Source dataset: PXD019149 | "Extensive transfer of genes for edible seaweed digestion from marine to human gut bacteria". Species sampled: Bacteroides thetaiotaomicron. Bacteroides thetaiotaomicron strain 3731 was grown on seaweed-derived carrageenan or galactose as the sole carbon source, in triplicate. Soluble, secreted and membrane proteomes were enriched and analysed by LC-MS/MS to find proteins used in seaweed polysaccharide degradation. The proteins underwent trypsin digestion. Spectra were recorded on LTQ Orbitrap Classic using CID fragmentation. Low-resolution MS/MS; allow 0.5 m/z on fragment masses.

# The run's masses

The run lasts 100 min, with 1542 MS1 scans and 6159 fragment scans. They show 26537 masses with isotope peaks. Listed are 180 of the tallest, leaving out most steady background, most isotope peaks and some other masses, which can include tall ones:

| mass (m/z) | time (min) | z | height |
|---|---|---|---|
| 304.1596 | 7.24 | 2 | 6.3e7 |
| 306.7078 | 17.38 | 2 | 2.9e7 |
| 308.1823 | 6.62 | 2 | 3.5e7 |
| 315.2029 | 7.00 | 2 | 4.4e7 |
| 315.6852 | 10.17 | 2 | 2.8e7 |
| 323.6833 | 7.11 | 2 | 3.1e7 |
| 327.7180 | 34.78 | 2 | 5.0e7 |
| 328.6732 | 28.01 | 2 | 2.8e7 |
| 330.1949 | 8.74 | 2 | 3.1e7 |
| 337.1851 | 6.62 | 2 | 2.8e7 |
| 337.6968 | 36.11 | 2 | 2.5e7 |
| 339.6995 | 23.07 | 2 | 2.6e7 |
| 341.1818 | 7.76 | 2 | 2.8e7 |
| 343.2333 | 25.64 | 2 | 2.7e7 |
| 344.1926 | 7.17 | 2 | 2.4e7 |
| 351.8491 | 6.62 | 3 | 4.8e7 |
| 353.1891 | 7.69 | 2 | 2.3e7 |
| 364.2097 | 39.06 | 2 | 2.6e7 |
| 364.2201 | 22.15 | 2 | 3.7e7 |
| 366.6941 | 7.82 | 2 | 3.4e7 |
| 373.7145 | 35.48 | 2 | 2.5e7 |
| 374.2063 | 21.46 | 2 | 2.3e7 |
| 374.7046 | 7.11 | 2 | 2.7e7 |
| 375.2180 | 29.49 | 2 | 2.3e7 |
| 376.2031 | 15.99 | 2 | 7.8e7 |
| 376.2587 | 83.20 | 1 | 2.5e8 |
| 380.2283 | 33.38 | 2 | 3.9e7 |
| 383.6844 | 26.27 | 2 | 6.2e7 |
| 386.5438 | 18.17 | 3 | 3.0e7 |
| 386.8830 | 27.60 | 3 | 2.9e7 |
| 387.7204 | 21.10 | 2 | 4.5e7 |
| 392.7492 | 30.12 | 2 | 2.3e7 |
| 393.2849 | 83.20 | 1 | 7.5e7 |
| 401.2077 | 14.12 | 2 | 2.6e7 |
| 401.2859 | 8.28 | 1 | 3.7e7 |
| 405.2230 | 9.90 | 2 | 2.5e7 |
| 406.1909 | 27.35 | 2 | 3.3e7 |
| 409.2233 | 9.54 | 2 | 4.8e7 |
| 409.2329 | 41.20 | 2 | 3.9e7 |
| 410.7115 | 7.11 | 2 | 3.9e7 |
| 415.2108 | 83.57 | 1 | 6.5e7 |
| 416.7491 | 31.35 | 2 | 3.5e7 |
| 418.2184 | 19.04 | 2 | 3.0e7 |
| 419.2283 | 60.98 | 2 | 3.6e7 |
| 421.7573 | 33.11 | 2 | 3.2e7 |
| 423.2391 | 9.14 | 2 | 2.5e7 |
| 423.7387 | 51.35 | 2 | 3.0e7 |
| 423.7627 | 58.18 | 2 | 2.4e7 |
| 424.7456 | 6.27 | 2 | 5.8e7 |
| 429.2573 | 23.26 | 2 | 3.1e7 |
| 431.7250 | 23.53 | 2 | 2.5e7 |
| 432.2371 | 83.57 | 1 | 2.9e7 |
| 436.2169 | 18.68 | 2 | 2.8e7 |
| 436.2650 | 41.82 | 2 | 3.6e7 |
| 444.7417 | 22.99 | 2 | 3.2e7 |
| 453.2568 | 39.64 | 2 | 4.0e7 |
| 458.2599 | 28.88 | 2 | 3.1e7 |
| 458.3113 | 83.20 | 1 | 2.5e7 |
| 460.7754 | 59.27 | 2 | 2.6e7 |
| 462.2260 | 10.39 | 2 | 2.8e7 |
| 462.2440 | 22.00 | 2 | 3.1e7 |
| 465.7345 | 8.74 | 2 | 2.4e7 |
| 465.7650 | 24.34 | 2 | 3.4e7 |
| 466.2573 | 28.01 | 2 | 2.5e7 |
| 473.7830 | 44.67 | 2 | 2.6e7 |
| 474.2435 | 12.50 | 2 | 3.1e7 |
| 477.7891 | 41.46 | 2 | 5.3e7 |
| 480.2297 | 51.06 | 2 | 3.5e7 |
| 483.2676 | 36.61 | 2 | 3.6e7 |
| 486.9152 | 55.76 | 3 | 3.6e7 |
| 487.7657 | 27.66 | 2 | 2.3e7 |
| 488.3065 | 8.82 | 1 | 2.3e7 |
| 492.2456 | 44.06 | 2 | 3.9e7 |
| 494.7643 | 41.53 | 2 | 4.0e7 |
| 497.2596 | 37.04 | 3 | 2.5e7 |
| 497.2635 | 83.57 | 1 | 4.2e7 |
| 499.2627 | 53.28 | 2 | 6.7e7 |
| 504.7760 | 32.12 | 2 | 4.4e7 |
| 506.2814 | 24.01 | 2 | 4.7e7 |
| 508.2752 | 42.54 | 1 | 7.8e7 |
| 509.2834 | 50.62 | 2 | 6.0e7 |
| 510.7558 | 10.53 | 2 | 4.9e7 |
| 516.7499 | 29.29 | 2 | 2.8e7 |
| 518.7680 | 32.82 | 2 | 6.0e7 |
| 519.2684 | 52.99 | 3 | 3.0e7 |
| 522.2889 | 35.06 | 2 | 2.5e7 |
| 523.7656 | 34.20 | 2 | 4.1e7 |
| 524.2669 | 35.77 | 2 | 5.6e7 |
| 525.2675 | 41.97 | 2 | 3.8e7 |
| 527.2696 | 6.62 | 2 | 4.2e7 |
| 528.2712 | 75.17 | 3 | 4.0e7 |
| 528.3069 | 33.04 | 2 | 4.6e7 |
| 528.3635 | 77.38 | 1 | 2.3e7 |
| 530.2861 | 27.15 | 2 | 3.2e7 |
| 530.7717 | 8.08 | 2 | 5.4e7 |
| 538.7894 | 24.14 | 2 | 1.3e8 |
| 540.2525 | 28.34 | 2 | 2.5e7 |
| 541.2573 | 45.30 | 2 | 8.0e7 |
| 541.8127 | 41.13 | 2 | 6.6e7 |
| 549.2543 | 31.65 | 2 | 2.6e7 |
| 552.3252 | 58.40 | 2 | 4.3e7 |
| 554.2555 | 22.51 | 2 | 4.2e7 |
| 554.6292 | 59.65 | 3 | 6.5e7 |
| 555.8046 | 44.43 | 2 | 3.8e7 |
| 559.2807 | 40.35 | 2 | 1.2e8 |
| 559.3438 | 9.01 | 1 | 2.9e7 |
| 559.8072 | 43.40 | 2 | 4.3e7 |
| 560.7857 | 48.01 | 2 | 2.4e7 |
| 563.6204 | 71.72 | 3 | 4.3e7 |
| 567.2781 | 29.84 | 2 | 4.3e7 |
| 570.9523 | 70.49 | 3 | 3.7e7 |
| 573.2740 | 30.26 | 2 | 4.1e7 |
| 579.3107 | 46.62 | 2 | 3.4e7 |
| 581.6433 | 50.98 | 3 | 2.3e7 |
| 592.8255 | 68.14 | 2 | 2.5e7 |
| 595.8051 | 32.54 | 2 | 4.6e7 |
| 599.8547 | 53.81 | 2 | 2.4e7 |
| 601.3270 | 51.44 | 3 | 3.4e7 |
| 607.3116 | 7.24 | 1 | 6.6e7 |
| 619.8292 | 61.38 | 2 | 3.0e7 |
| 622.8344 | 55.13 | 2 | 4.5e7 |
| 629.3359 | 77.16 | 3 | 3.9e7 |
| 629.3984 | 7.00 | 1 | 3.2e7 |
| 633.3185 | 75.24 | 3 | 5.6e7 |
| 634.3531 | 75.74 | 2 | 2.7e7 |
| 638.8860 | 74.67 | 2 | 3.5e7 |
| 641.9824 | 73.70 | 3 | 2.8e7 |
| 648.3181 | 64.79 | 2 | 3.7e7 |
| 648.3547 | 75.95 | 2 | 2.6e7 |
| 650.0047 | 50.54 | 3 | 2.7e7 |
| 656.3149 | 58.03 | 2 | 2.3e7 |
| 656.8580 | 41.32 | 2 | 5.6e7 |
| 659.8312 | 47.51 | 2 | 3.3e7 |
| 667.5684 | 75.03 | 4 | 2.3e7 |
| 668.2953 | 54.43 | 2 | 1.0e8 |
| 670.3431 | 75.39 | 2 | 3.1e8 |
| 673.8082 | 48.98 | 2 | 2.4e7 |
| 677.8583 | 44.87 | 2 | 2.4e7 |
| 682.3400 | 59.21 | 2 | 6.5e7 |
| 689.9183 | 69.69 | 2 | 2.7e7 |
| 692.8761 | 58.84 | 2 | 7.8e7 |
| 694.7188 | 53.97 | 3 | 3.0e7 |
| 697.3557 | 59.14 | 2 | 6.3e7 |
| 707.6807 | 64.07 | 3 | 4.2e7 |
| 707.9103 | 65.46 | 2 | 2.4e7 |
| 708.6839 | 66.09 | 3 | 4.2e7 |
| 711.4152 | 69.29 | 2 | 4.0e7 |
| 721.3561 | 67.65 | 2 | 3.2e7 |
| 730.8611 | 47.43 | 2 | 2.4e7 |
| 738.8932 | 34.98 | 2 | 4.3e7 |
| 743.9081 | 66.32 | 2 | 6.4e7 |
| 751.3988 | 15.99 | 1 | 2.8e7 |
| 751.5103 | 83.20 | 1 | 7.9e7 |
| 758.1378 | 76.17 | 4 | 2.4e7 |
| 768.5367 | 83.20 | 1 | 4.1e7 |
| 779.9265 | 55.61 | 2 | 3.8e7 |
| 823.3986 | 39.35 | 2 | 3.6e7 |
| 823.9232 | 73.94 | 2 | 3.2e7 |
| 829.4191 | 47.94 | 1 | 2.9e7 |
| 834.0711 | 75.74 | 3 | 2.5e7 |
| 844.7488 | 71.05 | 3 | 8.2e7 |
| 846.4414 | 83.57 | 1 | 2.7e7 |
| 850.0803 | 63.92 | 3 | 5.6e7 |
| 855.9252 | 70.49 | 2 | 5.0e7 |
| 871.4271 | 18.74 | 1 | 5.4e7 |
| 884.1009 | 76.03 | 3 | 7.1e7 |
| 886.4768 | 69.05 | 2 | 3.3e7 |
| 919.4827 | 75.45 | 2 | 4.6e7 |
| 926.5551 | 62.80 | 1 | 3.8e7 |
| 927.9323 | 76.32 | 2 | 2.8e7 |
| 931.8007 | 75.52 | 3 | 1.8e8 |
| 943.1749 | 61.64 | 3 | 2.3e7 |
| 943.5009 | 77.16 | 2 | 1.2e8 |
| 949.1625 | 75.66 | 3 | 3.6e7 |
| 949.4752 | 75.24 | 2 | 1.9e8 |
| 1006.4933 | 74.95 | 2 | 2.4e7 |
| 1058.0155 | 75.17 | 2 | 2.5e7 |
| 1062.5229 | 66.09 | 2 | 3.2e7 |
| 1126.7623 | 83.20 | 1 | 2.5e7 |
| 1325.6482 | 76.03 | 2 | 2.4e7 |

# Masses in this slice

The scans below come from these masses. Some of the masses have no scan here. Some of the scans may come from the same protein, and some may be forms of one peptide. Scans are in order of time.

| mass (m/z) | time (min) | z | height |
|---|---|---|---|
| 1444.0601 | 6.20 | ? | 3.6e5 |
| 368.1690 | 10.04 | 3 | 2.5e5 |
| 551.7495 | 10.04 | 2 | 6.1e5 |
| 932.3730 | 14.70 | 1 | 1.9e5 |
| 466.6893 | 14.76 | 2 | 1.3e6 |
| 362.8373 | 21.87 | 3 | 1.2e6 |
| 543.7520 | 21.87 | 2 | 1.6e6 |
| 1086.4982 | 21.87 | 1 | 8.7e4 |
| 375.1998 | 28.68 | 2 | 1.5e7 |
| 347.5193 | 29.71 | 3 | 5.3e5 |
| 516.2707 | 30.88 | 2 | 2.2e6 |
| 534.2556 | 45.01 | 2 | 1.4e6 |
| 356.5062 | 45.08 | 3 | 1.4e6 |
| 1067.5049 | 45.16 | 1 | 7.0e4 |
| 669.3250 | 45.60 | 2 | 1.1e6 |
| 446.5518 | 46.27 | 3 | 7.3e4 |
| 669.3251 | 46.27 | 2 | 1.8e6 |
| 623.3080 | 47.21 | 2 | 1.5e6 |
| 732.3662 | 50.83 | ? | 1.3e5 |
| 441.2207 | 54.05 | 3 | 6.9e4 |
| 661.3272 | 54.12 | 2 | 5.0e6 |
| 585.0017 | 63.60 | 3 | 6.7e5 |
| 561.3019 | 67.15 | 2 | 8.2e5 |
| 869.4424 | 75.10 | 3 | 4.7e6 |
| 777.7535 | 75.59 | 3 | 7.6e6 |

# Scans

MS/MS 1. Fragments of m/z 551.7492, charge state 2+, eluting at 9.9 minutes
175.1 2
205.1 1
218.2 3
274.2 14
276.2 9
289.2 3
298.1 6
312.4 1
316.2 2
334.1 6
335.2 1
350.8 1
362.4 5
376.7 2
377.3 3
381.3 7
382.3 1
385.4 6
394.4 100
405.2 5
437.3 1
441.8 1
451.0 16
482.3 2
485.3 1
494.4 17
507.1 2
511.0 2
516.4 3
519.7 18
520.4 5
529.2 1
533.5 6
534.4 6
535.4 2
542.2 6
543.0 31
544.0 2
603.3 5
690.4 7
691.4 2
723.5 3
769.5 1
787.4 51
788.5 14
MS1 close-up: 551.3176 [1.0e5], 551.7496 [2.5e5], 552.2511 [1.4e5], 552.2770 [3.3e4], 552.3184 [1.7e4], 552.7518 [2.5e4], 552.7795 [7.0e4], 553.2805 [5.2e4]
Possible peptides: {"DSLPSGSM(ox)HR": "99%"}
From: DNA-binding protein (BatF92_21130, A0A0P0F5E1)
Interpreted peaks: 298.1 b3-H2O, 394.4 y7++, 451.0 y8++, 494.4 y9++, 543.0 precursor-H2O++, 603.3 y5, 690.4 y6, 691.4 y6 iso1, 787.4 y7, 788.5 y7 iso1

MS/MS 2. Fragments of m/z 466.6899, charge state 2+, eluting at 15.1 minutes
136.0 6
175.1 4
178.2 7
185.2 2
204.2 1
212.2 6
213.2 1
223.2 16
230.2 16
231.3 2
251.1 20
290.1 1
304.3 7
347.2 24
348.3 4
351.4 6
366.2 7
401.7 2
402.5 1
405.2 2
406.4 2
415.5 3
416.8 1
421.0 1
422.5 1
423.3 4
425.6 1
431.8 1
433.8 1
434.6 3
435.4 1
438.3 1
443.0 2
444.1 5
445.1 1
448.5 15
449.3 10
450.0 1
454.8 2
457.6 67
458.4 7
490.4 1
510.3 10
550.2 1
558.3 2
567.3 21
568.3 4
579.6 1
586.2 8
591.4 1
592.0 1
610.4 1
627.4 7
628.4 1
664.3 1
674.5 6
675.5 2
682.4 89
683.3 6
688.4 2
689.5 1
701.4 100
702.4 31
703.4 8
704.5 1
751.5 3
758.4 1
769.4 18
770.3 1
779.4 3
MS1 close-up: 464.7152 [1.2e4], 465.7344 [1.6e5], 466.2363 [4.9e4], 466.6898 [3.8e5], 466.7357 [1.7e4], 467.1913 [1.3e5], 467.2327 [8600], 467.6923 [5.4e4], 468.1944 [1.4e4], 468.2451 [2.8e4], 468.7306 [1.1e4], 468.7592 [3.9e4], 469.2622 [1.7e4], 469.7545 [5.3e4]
Possible peptides: {"YSDGYGDR": "99%"}
From: PspC domain-containing protein (DW780_15400, A0A414HKL0)
Interpreted peaks: 175.1 y1, 223.2 a2, 251.1 b2, 347.2 y3, 366.2 b3, 423.3 b4, 457.6 precursor-H2O++, 510.3 y4, 558.3 a5, 567.3 y5, 586.2 b5, 682.4 y6, 683.3 y6 iso1, 751.5 y7-H2O, 769.4 y7, 770.3 y7 iso1

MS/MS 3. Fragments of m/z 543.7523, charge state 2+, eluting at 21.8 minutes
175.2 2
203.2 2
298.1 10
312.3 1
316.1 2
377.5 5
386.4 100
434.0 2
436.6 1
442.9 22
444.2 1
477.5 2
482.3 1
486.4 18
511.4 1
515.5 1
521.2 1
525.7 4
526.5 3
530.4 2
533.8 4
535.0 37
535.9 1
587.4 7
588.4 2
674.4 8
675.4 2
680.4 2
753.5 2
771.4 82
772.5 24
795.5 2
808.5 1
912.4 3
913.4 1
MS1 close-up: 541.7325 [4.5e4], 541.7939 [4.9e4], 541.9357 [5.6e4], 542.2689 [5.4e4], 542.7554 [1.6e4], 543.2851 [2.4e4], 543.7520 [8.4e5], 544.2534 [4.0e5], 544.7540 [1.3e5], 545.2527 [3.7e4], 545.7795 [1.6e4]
Against scan 1, the neutral mass is about 15.99 Da lighter. Shifted by that mass, divided by the ion's charge: scan 1's y5 to 587.4, y6 to 674.4, y7 to 771.4, y7++ to 386.4, y8++ to 442.9.
Possible peptides: {"DSLPSGSMHR": "99%"}
From: DNA-binding protein (BatF92_21130, A0A0P0F5E1)
Interpreted peaks: 203.2 b2, 298.1 b3-H2O, 377.5 y7-H2O++, 386.4 y7++, 434.0 y8-H2O++, 442.9 y8++, 477.5 y9-H2O++, 486.4 y9++, 530.4 y4, 535.0 precursor-H2O++, 587.4 y5, 588.4 y5 iso1, 674.4 y6, 675.4 y6 iso1, 771.4 y7, 772.5 y7 iso1, 912.4 b9, 913.4 b9 iso1

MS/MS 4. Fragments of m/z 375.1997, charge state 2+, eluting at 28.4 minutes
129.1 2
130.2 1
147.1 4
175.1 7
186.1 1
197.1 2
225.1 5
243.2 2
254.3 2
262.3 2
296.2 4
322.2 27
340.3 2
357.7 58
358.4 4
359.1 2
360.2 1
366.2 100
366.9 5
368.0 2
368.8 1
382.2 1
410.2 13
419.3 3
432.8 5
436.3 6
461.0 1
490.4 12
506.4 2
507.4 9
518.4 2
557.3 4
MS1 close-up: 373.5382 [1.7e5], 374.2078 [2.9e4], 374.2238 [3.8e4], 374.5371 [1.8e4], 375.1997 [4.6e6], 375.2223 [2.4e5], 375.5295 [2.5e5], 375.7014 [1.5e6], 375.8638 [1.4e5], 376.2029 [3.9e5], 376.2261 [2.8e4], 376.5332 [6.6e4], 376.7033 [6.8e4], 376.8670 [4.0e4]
Possible peptides: unknown

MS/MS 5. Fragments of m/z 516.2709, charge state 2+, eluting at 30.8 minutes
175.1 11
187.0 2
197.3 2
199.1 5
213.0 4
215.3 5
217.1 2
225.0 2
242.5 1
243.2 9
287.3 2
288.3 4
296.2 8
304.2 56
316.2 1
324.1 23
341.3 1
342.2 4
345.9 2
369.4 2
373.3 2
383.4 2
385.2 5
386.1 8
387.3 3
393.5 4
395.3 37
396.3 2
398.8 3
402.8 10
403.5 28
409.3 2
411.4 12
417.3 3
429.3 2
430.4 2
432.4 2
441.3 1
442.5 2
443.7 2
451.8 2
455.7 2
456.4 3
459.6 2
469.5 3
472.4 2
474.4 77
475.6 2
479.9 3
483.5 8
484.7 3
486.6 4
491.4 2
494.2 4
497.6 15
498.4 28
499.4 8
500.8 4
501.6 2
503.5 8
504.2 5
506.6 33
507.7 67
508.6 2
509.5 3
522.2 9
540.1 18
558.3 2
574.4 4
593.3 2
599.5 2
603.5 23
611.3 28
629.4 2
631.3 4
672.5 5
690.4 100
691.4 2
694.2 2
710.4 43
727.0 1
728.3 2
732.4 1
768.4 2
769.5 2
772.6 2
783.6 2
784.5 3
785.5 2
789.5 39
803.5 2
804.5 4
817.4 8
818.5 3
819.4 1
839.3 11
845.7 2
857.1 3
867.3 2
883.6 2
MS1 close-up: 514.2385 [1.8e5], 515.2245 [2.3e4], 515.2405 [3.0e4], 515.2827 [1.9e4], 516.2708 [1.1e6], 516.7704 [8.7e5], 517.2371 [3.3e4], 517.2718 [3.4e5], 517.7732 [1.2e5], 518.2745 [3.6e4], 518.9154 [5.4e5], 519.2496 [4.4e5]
Possible peptides: {"EIVSEAVER": "99%"}
From: Methylglyoxal synthase (mgsA, A0A415M443)
Interpreted peaks: 175.1 y1, 215.3 a2, 243.2 b2, 304.2 y2, 324.1 b3-H2O, 342.2 b3, 385.2 y3-H2O, 395.3 y7++, 403.5 y3, 411.4 b4-H2O, 456.4 y4-H2O, 474.4 y4, 507.7 precursor-H2O++, 603.5 y5, 611.3 b6-H2O, 629.4 b6, 690.4 y6, 691.4 y6 iso1, 710.4 b7-H2O, 728.3 b7, 789.5 y7, 839.3 b8-H2O

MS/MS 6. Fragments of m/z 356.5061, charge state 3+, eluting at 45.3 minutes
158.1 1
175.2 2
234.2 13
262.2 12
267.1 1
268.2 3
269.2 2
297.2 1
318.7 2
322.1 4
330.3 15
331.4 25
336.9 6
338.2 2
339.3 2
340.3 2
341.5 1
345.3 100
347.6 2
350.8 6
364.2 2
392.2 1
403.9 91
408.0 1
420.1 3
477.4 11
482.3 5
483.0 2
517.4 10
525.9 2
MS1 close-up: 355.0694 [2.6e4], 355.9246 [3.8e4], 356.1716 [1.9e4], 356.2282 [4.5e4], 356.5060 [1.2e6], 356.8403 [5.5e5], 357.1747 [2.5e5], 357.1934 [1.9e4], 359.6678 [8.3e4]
Possible peptides: {"NFFGGHNFK": "90%"}
From: DNA-binding protein (BatF92_21130, A0A0P0F5E1)
Interpreted peaks: 262.2 b2 or b5++, 330.3 y6++, 350.8 precursor-H2O+++, 403.9 y7++, 477.4 y8++

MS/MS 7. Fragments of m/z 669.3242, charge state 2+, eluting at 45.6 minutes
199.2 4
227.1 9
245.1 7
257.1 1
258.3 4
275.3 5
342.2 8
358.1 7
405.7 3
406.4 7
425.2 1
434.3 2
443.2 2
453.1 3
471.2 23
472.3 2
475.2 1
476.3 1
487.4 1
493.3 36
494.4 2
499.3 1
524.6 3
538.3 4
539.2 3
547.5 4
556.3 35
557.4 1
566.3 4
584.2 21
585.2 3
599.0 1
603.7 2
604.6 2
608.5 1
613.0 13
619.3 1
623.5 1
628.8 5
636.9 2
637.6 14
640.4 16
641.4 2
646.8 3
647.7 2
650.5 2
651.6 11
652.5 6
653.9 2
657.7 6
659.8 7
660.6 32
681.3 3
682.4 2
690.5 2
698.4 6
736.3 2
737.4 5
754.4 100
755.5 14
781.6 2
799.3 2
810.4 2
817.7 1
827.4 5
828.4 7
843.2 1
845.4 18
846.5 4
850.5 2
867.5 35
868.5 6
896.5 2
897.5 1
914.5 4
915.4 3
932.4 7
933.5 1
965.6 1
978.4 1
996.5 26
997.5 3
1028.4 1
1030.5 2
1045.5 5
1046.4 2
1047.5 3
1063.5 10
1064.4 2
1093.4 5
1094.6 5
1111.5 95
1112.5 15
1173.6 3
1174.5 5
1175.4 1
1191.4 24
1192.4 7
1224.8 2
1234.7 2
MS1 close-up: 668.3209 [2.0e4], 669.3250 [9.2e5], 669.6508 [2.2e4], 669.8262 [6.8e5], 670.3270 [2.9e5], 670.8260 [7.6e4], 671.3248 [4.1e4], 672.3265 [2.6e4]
Possible peptides: {"ILDEINM(ox)SMQK": "99%"}
From: DNA-binding protein (BatF92_21130, A0A0P0F5E1)
Interpreted peaks: 199.2 a2, 227.1 b2, 275.3 y2, 342.2 b3, 443.2 a4, 453.1 b4-H2O, 471.2 b4, 472.3 b4 iso1, 493.3 y4, 494.4 y4 iso1, 556.3 y9++, 566.3 b5-H2O, 584.2 b5, 585.2 b5 iso1, 613.0 y10++, 640.4 y5, 641.4 y5 iso1, 660.6 precursor-H2O++, 681.3 b6-NH3, 698.4 b6, 736.3 y6-H2O, 737.4 y6-NH3, 754.4 y6, 755.5 y6 iso1, 827.4 b7-H2O, 828.4 b7-NH3, 845.4 b7, 846.5 b7 iso1, 867.5 y7, 868.5 y7 iso1, 914.5 b8-H2O, 932.4 b8, 933.5 b8 iso1, 996.5 y8, 997.5 y8 iso1, 1045.5 b9-H2O, 1063.5 b9, 1064.4 b9 iso1, 1093.4 y9-H2O, 1094.6 y9-NH3, 1111.5 y9, 1112.5 y9 iso1, 1173.6 b10-H2O, 1174.5 b10-NH3, 1175.4 b10-NH3 iso1, 1191.4 b10, 1192.4 b10 iso1

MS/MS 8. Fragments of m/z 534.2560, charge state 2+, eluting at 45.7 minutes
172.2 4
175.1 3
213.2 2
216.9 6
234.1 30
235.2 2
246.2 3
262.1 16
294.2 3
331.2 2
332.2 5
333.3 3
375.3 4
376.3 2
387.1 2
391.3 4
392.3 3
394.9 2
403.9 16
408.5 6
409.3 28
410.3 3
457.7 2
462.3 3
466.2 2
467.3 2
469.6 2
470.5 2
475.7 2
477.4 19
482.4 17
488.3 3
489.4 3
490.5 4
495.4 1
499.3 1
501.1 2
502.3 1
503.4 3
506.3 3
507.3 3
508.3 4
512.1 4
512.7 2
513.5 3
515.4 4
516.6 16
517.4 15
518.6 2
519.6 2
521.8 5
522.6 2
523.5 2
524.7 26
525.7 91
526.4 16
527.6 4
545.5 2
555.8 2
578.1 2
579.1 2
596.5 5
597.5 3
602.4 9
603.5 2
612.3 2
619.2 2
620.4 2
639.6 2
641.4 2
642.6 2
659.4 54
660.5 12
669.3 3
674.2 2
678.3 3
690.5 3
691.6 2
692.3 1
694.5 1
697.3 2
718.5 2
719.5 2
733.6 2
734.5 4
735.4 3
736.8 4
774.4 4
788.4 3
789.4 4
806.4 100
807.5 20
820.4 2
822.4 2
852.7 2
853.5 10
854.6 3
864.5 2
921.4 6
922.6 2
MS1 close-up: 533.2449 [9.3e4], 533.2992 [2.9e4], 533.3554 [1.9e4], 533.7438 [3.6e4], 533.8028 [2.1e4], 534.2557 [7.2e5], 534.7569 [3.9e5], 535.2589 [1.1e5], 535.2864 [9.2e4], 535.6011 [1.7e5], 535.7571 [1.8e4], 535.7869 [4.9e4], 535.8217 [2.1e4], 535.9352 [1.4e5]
Possible peptides: {"NFFGGHNFK": "99%"}
From: DNA-binding protein (BatF92_21130, A0A0P0F5E1)
Interpreted peaks: 234.1 a2, 262.1 b2, 294.2 y2, 403.9 y7++, 408.5 y3, 409.3 b3, 410.3 b3 iso1, 477.4 y8++, 506.3 b5-NH3, 525.7 precursor-H2O++, 545.5 y4, 602.4 y5, 603.5 y5 iso1, 659.4 y6, 774.4 b7, 789.4 y7-NH3, 806.4 y7, 807.5 y7 iso1, 921.4 b8

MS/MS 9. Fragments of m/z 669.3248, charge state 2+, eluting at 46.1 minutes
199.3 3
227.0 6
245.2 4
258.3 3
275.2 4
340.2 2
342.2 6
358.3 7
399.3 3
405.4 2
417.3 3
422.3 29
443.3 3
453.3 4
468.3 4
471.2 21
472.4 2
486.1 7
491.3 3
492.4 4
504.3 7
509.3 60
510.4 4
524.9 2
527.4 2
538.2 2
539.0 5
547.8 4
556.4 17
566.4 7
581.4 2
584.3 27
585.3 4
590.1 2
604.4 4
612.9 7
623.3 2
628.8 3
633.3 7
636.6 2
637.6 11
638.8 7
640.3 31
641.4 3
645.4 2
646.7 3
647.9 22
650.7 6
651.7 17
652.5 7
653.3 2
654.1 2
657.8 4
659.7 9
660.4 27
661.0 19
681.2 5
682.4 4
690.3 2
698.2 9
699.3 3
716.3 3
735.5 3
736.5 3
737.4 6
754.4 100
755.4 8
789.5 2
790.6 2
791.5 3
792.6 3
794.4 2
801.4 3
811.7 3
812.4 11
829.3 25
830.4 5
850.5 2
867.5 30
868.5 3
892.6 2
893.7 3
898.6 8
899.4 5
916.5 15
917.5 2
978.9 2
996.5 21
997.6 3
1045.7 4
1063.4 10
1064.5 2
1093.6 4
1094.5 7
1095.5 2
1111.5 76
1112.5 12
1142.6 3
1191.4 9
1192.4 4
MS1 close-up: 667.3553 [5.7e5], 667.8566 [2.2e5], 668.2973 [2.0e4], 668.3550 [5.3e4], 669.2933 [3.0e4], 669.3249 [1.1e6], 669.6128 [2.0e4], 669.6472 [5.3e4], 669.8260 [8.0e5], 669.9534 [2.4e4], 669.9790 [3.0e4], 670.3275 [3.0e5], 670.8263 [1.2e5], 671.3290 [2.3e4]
The same precursor as scan 7. A modification may sit on another residue here, which would move the fragments between the two sites. Recurring here: that scan's b9, b10, y2, y5, y6, y7, y8 and y9.
Possible peptides: {"ILDEINMSM(ox)QK": "99%"}
From: DNA-binding protein (BatF92_21130, A0A0P0F5E1)
Interpreted peaks: 199.3 a2, 275.2 y2, 342.2 b3, 422.3 y3, 443.3 a4, 453.3 b4-H2O, 471.2 b4, 472.4 b4 iso1, 491.3 y4-H2O, 509.3 y4, 510.4 y4 iso1, 556.4 y9++ or a5, 566.4 b5-H2O, 584.3 b5, 585.3 b5 iso1, 623.3 y5-NH3, 640.3 y5, 641.4 y5 iso1, 660.4 precursor-H2O++, 698.2 b6, 699.3 b6 iso1, 754.4 y6, 755.4 y6 iso1, 812.4 b7-NH3, 829.3 b7, 830.4 b7 iso1, 867.5 y7, 868.5 y7 iso1, 916.5 b8, 917.5 b8 iso1, 996.5 y8, 997.6 y8 iso1, 1063.4 b9, 1064.5 b9 iso1, 1094.5 y9-NH3, 1095.5 y9-NH3 iso1, 1111.5 y9, 1112.5 y9 iso1, 1191.4 b10, 1192.4 b10 iso1

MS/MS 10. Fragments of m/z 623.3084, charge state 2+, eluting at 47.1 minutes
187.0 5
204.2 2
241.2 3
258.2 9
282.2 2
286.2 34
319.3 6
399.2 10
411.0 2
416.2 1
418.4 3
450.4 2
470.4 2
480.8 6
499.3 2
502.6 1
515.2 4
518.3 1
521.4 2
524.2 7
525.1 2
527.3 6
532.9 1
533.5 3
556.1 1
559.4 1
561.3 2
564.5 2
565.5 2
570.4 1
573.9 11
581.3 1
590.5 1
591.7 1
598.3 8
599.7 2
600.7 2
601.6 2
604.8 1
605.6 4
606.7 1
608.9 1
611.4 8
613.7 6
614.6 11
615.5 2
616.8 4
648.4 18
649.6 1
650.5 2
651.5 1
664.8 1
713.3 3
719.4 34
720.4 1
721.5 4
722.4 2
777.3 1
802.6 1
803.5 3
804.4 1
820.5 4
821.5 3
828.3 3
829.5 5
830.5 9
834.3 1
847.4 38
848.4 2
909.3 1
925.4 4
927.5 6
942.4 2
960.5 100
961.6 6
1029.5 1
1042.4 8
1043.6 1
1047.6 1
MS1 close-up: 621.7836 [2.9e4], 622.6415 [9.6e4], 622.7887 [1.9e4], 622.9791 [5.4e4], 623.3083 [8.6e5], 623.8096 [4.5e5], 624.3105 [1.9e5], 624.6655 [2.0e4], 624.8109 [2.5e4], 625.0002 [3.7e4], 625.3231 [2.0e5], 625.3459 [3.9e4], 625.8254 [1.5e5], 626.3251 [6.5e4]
Possible peptides: {"VWLQADDVDGK": "99%"}
From: SufE family protein (GAN75_22065, A0A7J5JKF1)
Interpreted peaks: 204.2 y2, 258.2 a2, 286.2 b2, 319.3 y3, 399.2 b3, 418.4 y4, 480.8 y9++, 515.2 y5-H2O, 527.3 b4, 573.9 y10++, 598.3 b5, 614.6 precursor-H2O++, 648.4 y6, 713.3 b6, 719.4 y7, 720.4 y7 iso1, 828.3 b7, 829.5 y8-H2O, 830.5 y8-NH3, 847.4 y8, 848.4 y8 iso1, 927.5 b8, 960.5 y9, 961.6 y9 iso1, 1042.4 b9, 1043.6 b9 iso1

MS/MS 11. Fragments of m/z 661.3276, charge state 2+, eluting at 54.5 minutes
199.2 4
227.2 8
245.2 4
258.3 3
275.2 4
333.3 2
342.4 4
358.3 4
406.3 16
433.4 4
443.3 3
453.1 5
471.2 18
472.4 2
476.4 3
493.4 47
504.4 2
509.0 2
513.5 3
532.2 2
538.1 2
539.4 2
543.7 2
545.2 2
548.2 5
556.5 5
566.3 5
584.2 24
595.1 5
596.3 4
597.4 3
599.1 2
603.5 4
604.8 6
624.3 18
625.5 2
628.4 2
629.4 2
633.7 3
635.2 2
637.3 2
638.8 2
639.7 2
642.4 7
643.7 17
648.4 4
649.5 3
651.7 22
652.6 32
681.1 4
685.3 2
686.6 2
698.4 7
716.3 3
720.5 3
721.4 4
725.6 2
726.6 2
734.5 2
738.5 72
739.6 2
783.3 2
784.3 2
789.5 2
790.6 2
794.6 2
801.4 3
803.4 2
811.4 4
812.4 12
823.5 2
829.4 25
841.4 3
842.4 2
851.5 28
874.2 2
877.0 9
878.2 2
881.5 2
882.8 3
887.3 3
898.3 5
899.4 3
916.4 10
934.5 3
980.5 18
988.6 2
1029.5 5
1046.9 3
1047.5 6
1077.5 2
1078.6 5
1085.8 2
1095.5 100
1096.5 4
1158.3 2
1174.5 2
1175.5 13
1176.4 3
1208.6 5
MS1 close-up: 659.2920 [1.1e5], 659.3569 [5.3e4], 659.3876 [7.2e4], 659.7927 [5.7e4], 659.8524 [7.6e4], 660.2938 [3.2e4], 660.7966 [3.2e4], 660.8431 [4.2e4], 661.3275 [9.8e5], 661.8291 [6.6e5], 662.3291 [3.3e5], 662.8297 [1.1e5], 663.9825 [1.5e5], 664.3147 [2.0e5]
Relative to scan 7, the neutral mass is about 15.99 Da lighter. Shared peaks include that scan's b2, b3, b4, b5, b6, y2 and y4. Moved by the same mass: scan 7's b7 to 829.4, b8 to 916.4, b9 to 1047.5, b10 to 1175.5, y5 to 624.3.
Possible peptides: {"ILDEINMSMQK": "99%"}
From: DNA-binding protein (BatF92_21130, A0A0P0F5E1)
Interpreted peaks: 199.2 a2, 227.2 b2, 275.2 y2, 342.4 b3, 406.3 y3, 443.3 a4, 471.2 b4, 472.4 b4 iso1, 493.4 y4, 566.3 b5-H2O, 584.2 b5, 604.8 y10++, 624.3 y5, 625.5 y5 iso1, 652.6 precursor-H2O++, 698.4 b6, 721.4 y6-NH3, 738.5 y6, 739.6 y6 iso1, 811.4 b7-H2O, 812.4 b7-NH3, 829.4 b7, 851.5 y7, 916.4 b8, 980.5 y8, 1029.5 b9-H2O, 1047.5 b9, 1077.5 y9-H2O, 1078.6 y9-NH3, 1095.5 y9, 1096.5 y9 iso1, 1175.5 b10, 1176.4 b10 iso1, 1208.6 y10

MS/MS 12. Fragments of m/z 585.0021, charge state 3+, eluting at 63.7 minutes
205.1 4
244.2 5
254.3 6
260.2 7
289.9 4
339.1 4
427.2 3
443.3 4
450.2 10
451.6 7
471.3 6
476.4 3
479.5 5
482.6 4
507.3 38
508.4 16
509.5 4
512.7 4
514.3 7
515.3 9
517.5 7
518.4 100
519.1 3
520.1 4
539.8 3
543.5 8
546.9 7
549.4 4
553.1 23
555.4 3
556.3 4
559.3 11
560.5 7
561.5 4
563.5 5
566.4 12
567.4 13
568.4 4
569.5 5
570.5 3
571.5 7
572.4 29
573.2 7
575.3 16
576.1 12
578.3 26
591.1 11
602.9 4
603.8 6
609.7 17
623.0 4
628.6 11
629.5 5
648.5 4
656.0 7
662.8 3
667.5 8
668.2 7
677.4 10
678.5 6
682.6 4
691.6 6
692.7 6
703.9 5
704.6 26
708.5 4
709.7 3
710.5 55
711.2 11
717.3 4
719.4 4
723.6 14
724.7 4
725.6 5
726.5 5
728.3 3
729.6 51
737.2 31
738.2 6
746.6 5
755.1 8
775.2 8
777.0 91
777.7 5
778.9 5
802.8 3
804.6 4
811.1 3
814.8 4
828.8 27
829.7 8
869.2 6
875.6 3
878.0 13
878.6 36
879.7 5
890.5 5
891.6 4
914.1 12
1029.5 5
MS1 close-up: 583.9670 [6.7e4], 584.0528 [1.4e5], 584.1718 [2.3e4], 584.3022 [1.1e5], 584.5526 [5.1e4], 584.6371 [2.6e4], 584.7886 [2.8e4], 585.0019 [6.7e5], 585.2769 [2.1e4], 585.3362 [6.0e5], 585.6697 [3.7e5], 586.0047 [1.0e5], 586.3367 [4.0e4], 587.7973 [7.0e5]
Possible peptides: not identified

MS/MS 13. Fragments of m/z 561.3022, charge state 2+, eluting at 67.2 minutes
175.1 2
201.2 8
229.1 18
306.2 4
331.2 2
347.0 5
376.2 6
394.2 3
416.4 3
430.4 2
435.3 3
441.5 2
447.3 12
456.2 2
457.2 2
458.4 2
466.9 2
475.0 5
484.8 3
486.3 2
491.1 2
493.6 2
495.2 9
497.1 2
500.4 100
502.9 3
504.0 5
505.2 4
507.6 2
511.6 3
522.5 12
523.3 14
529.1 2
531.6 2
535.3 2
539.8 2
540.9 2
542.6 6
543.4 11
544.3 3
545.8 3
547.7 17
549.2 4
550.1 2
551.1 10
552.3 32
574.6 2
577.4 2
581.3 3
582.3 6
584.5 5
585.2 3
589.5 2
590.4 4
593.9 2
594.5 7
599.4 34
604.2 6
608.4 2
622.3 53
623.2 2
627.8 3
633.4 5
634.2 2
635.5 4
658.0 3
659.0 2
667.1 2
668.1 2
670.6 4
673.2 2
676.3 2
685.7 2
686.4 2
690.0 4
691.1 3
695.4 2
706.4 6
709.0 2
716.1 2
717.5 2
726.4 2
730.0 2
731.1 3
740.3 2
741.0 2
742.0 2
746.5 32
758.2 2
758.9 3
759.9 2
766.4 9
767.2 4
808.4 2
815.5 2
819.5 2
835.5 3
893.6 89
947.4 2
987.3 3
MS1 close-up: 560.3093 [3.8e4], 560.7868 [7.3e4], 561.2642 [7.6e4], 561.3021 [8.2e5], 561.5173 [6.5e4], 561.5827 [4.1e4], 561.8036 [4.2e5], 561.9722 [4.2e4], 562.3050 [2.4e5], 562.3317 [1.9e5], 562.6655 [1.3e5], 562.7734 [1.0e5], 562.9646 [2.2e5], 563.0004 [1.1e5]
Possible peptides: {"VEFFVPLDR": "99%"}
From: Uncharacterized protein (KHY35_00755, A0A943HN98)
Interpreted peaks: 175.1 y1, 201.2 a2, 229.1 b2, 376.2 b3, 447.3 y7++, 500.4 y4, 523.3 b4, 552.3 precursor-H2O++, 582.3 y5-NH3, 599.4 y5, 622.3 b5, 623.2 b5 iso1, 746.5 y6, 893.6 y7

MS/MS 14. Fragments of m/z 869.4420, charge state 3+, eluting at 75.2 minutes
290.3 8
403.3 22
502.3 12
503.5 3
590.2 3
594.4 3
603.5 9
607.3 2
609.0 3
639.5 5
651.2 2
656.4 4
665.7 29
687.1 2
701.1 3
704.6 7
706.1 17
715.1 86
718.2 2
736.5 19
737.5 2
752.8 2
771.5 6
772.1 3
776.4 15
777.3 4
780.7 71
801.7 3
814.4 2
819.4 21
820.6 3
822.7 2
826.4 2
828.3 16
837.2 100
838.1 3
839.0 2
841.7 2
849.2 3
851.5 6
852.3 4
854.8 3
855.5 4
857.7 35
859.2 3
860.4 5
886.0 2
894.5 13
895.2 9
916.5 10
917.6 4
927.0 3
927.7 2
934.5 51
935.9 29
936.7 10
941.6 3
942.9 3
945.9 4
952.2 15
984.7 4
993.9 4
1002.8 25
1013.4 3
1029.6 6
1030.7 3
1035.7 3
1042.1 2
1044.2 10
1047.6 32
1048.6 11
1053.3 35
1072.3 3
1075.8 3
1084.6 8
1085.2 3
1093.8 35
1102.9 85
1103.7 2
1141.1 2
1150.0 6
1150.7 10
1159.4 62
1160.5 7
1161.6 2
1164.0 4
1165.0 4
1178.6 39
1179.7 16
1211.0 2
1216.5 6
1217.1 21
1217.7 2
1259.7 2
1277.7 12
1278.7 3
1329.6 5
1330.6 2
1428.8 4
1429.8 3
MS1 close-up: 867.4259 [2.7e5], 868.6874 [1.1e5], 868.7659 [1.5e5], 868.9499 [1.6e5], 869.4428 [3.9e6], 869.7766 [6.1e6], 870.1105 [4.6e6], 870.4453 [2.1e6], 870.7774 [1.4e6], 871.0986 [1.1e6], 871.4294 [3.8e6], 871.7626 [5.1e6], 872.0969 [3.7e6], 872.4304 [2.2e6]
Possible peptides: {"SVGIHLEPGPDGGLVMLDDTTVLDR": "99%"}
From: DNA-binding protein (BatF92_21130, A0A0P0F5E1)
Interpreted peaks: 290.3 y2, 403.3 y3, 502.3 y4, 603.5 y5, 607.3 b6, 609.0 b13++, 665.7 b14++, 704.6 y6, 706.1 b15-H2O++, 715.1 b15++, 736.5 b7, 737.5 b7 iso1, 780.7 b16++, 819.4 y7, 820.6 y7 iso1, 828.3 b17-H2O++, 837.2 b17++, 859.2 y16++, 894.5 b18++, 916.5 y8-H2O, 934.5 y8, 935.9 y18++, 952.2 b19++, 1002.8 b20++, 1029.6 y9-H2O, 1030.7 y9-H2O iso1, 1044.2 b21-H2O++, 1047.6 y9, 1048.6 y9 iso1, 1053.3 b21++, 1084.6 b11-H2O, 1093.8 b22-H2O++, 1102.9 b22++, 1159.4 b23++, 1178.6 y10, 1179.7 y10 iso1, 1217.1 b24++, 1277.7 y11, 1278.7 y11 iso1, 1329.6 b14, 1330.6 b14 iso1, 1428.8 b15

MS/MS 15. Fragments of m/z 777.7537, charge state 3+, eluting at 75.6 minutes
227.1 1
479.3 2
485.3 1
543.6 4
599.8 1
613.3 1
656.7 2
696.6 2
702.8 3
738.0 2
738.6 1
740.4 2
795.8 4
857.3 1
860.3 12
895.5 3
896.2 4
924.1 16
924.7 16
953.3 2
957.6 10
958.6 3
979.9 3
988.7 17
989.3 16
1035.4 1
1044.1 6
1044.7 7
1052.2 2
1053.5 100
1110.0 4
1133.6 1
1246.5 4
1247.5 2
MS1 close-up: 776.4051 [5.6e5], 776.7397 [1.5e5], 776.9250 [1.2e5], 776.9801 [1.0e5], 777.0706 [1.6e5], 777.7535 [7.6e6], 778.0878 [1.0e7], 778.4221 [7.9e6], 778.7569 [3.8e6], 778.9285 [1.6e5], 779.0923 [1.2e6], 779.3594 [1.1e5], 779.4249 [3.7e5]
Possible peptides: {"LLEEGAEDYILKPFNPLELK": "99%"}
From: Response regulator (phoB_1, A0A0P0FEC3)
Interpreted peaks: 227.1 b2, 543.6 y9++, 738.0 y12++, 795.8 y13++, 857.3 b8, 860.3 y7, 895.5 y15++, 924.1 y16++, 957.6 y8, 958.6 y8 iso1, 988.7 y17++, 1044.1 y18-H2O++, 1053.5 y18++, 1110.0 y19++, 1246.5 b11, 1247.5 b11 iso1

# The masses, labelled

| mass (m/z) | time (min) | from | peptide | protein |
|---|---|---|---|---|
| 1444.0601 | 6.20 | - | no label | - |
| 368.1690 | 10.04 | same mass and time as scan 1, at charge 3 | DSLPSGSM(ox)HR | DNA-binding protein (A0A0P0F5E1) |
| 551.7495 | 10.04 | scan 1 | DSLPSGSM(ox)HR | DNA-binding protein (A0A0P0F5E1) |
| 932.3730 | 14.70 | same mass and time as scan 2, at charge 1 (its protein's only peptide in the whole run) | YSDGYGDR | PspC domain-containing protein (A0A414HKL0) (rests on one peptide) |
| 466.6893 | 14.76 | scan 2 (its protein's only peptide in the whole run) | YSDGYGDR | PspC domain-containing protein (A0A414HKL0) (rests on one peptide) |
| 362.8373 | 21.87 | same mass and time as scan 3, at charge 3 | DSLPSGSMHR | DNA-binding protein (A0A0P0F5E1) |
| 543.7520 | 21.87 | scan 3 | DSLPSGSMHR | DNA-binding protein (A0A0P0F5E1) |
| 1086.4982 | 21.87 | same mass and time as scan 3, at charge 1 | DSLPSGSMHR | DNA-binding protein (A0A0P0F5E1) |
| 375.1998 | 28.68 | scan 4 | no label | - |
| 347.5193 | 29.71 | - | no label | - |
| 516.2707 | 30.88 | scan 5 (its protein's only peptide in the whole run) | EIVSEAVER | mgsA (rests on one peptide) |
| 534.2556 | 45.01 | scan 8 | NFFGGHNFK | DNA-binding protein (A0A0P0F5E1) |
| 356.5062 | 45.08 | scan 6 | NFFGGHNFK | DNA-binding protein (A0A0P0F5E1) |
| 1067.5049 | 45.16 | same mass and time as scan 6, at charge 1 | NFFGGHNFK | DNA-binding protein (A0A0P0F5E1) |
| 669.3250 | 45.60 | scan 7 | ILDEINM(ox)SMQK | DNA-binding protein (A0A0P0F5E1) |
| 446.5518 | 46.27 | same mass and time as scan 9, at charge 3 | ILDEINMSM(ox)QK | DNA-binding protein (A0A0P0F5E1) |
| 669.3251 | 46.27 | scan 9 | ILDEINMSM(ox)QK | DNA-binding protein (A0A0P0F5E1) |
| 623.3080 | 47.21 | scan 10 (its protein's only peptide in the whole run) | VWLQADDVDGK | SufE family protein (A0A7J5JKF1) (rests on one peptide) |
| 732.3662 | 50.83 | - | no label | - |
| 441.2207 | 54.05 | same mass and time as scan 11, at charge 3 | ILDEINMSMQK | DNA-binding protein (A0A0P0F5E1) |
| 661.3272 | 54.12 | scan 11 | ILDEINMSMQK | DNA-binding protein (A0A0P0F5E1) |
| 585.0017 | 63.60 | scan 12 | no label | - |
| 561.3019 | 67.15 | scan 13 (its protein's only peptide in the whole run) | VEFFVPLDR | Uncharacterized protein (A0A943HN98) (rests on one peptide) |
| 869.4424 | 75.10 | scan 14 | SVGIHLEPGPDGGLVMLDDTTVLDR | DNA-binding protein (A0A0P0F5E1) |
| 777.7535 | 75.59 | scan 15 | LLEEGAEDYILKPFNPLELK | Response regulator (A0A0P0FEC3) |

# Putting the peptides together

- Scans 1, 3, 6, 7, 8, 9, 11 and 14: 4 peptides of DNA-binding protein (BatF92_21130, A0A0P0F5E1). These scans cover residues 14-23, 37-45, 49-73 and 77-87 of its 96 residues.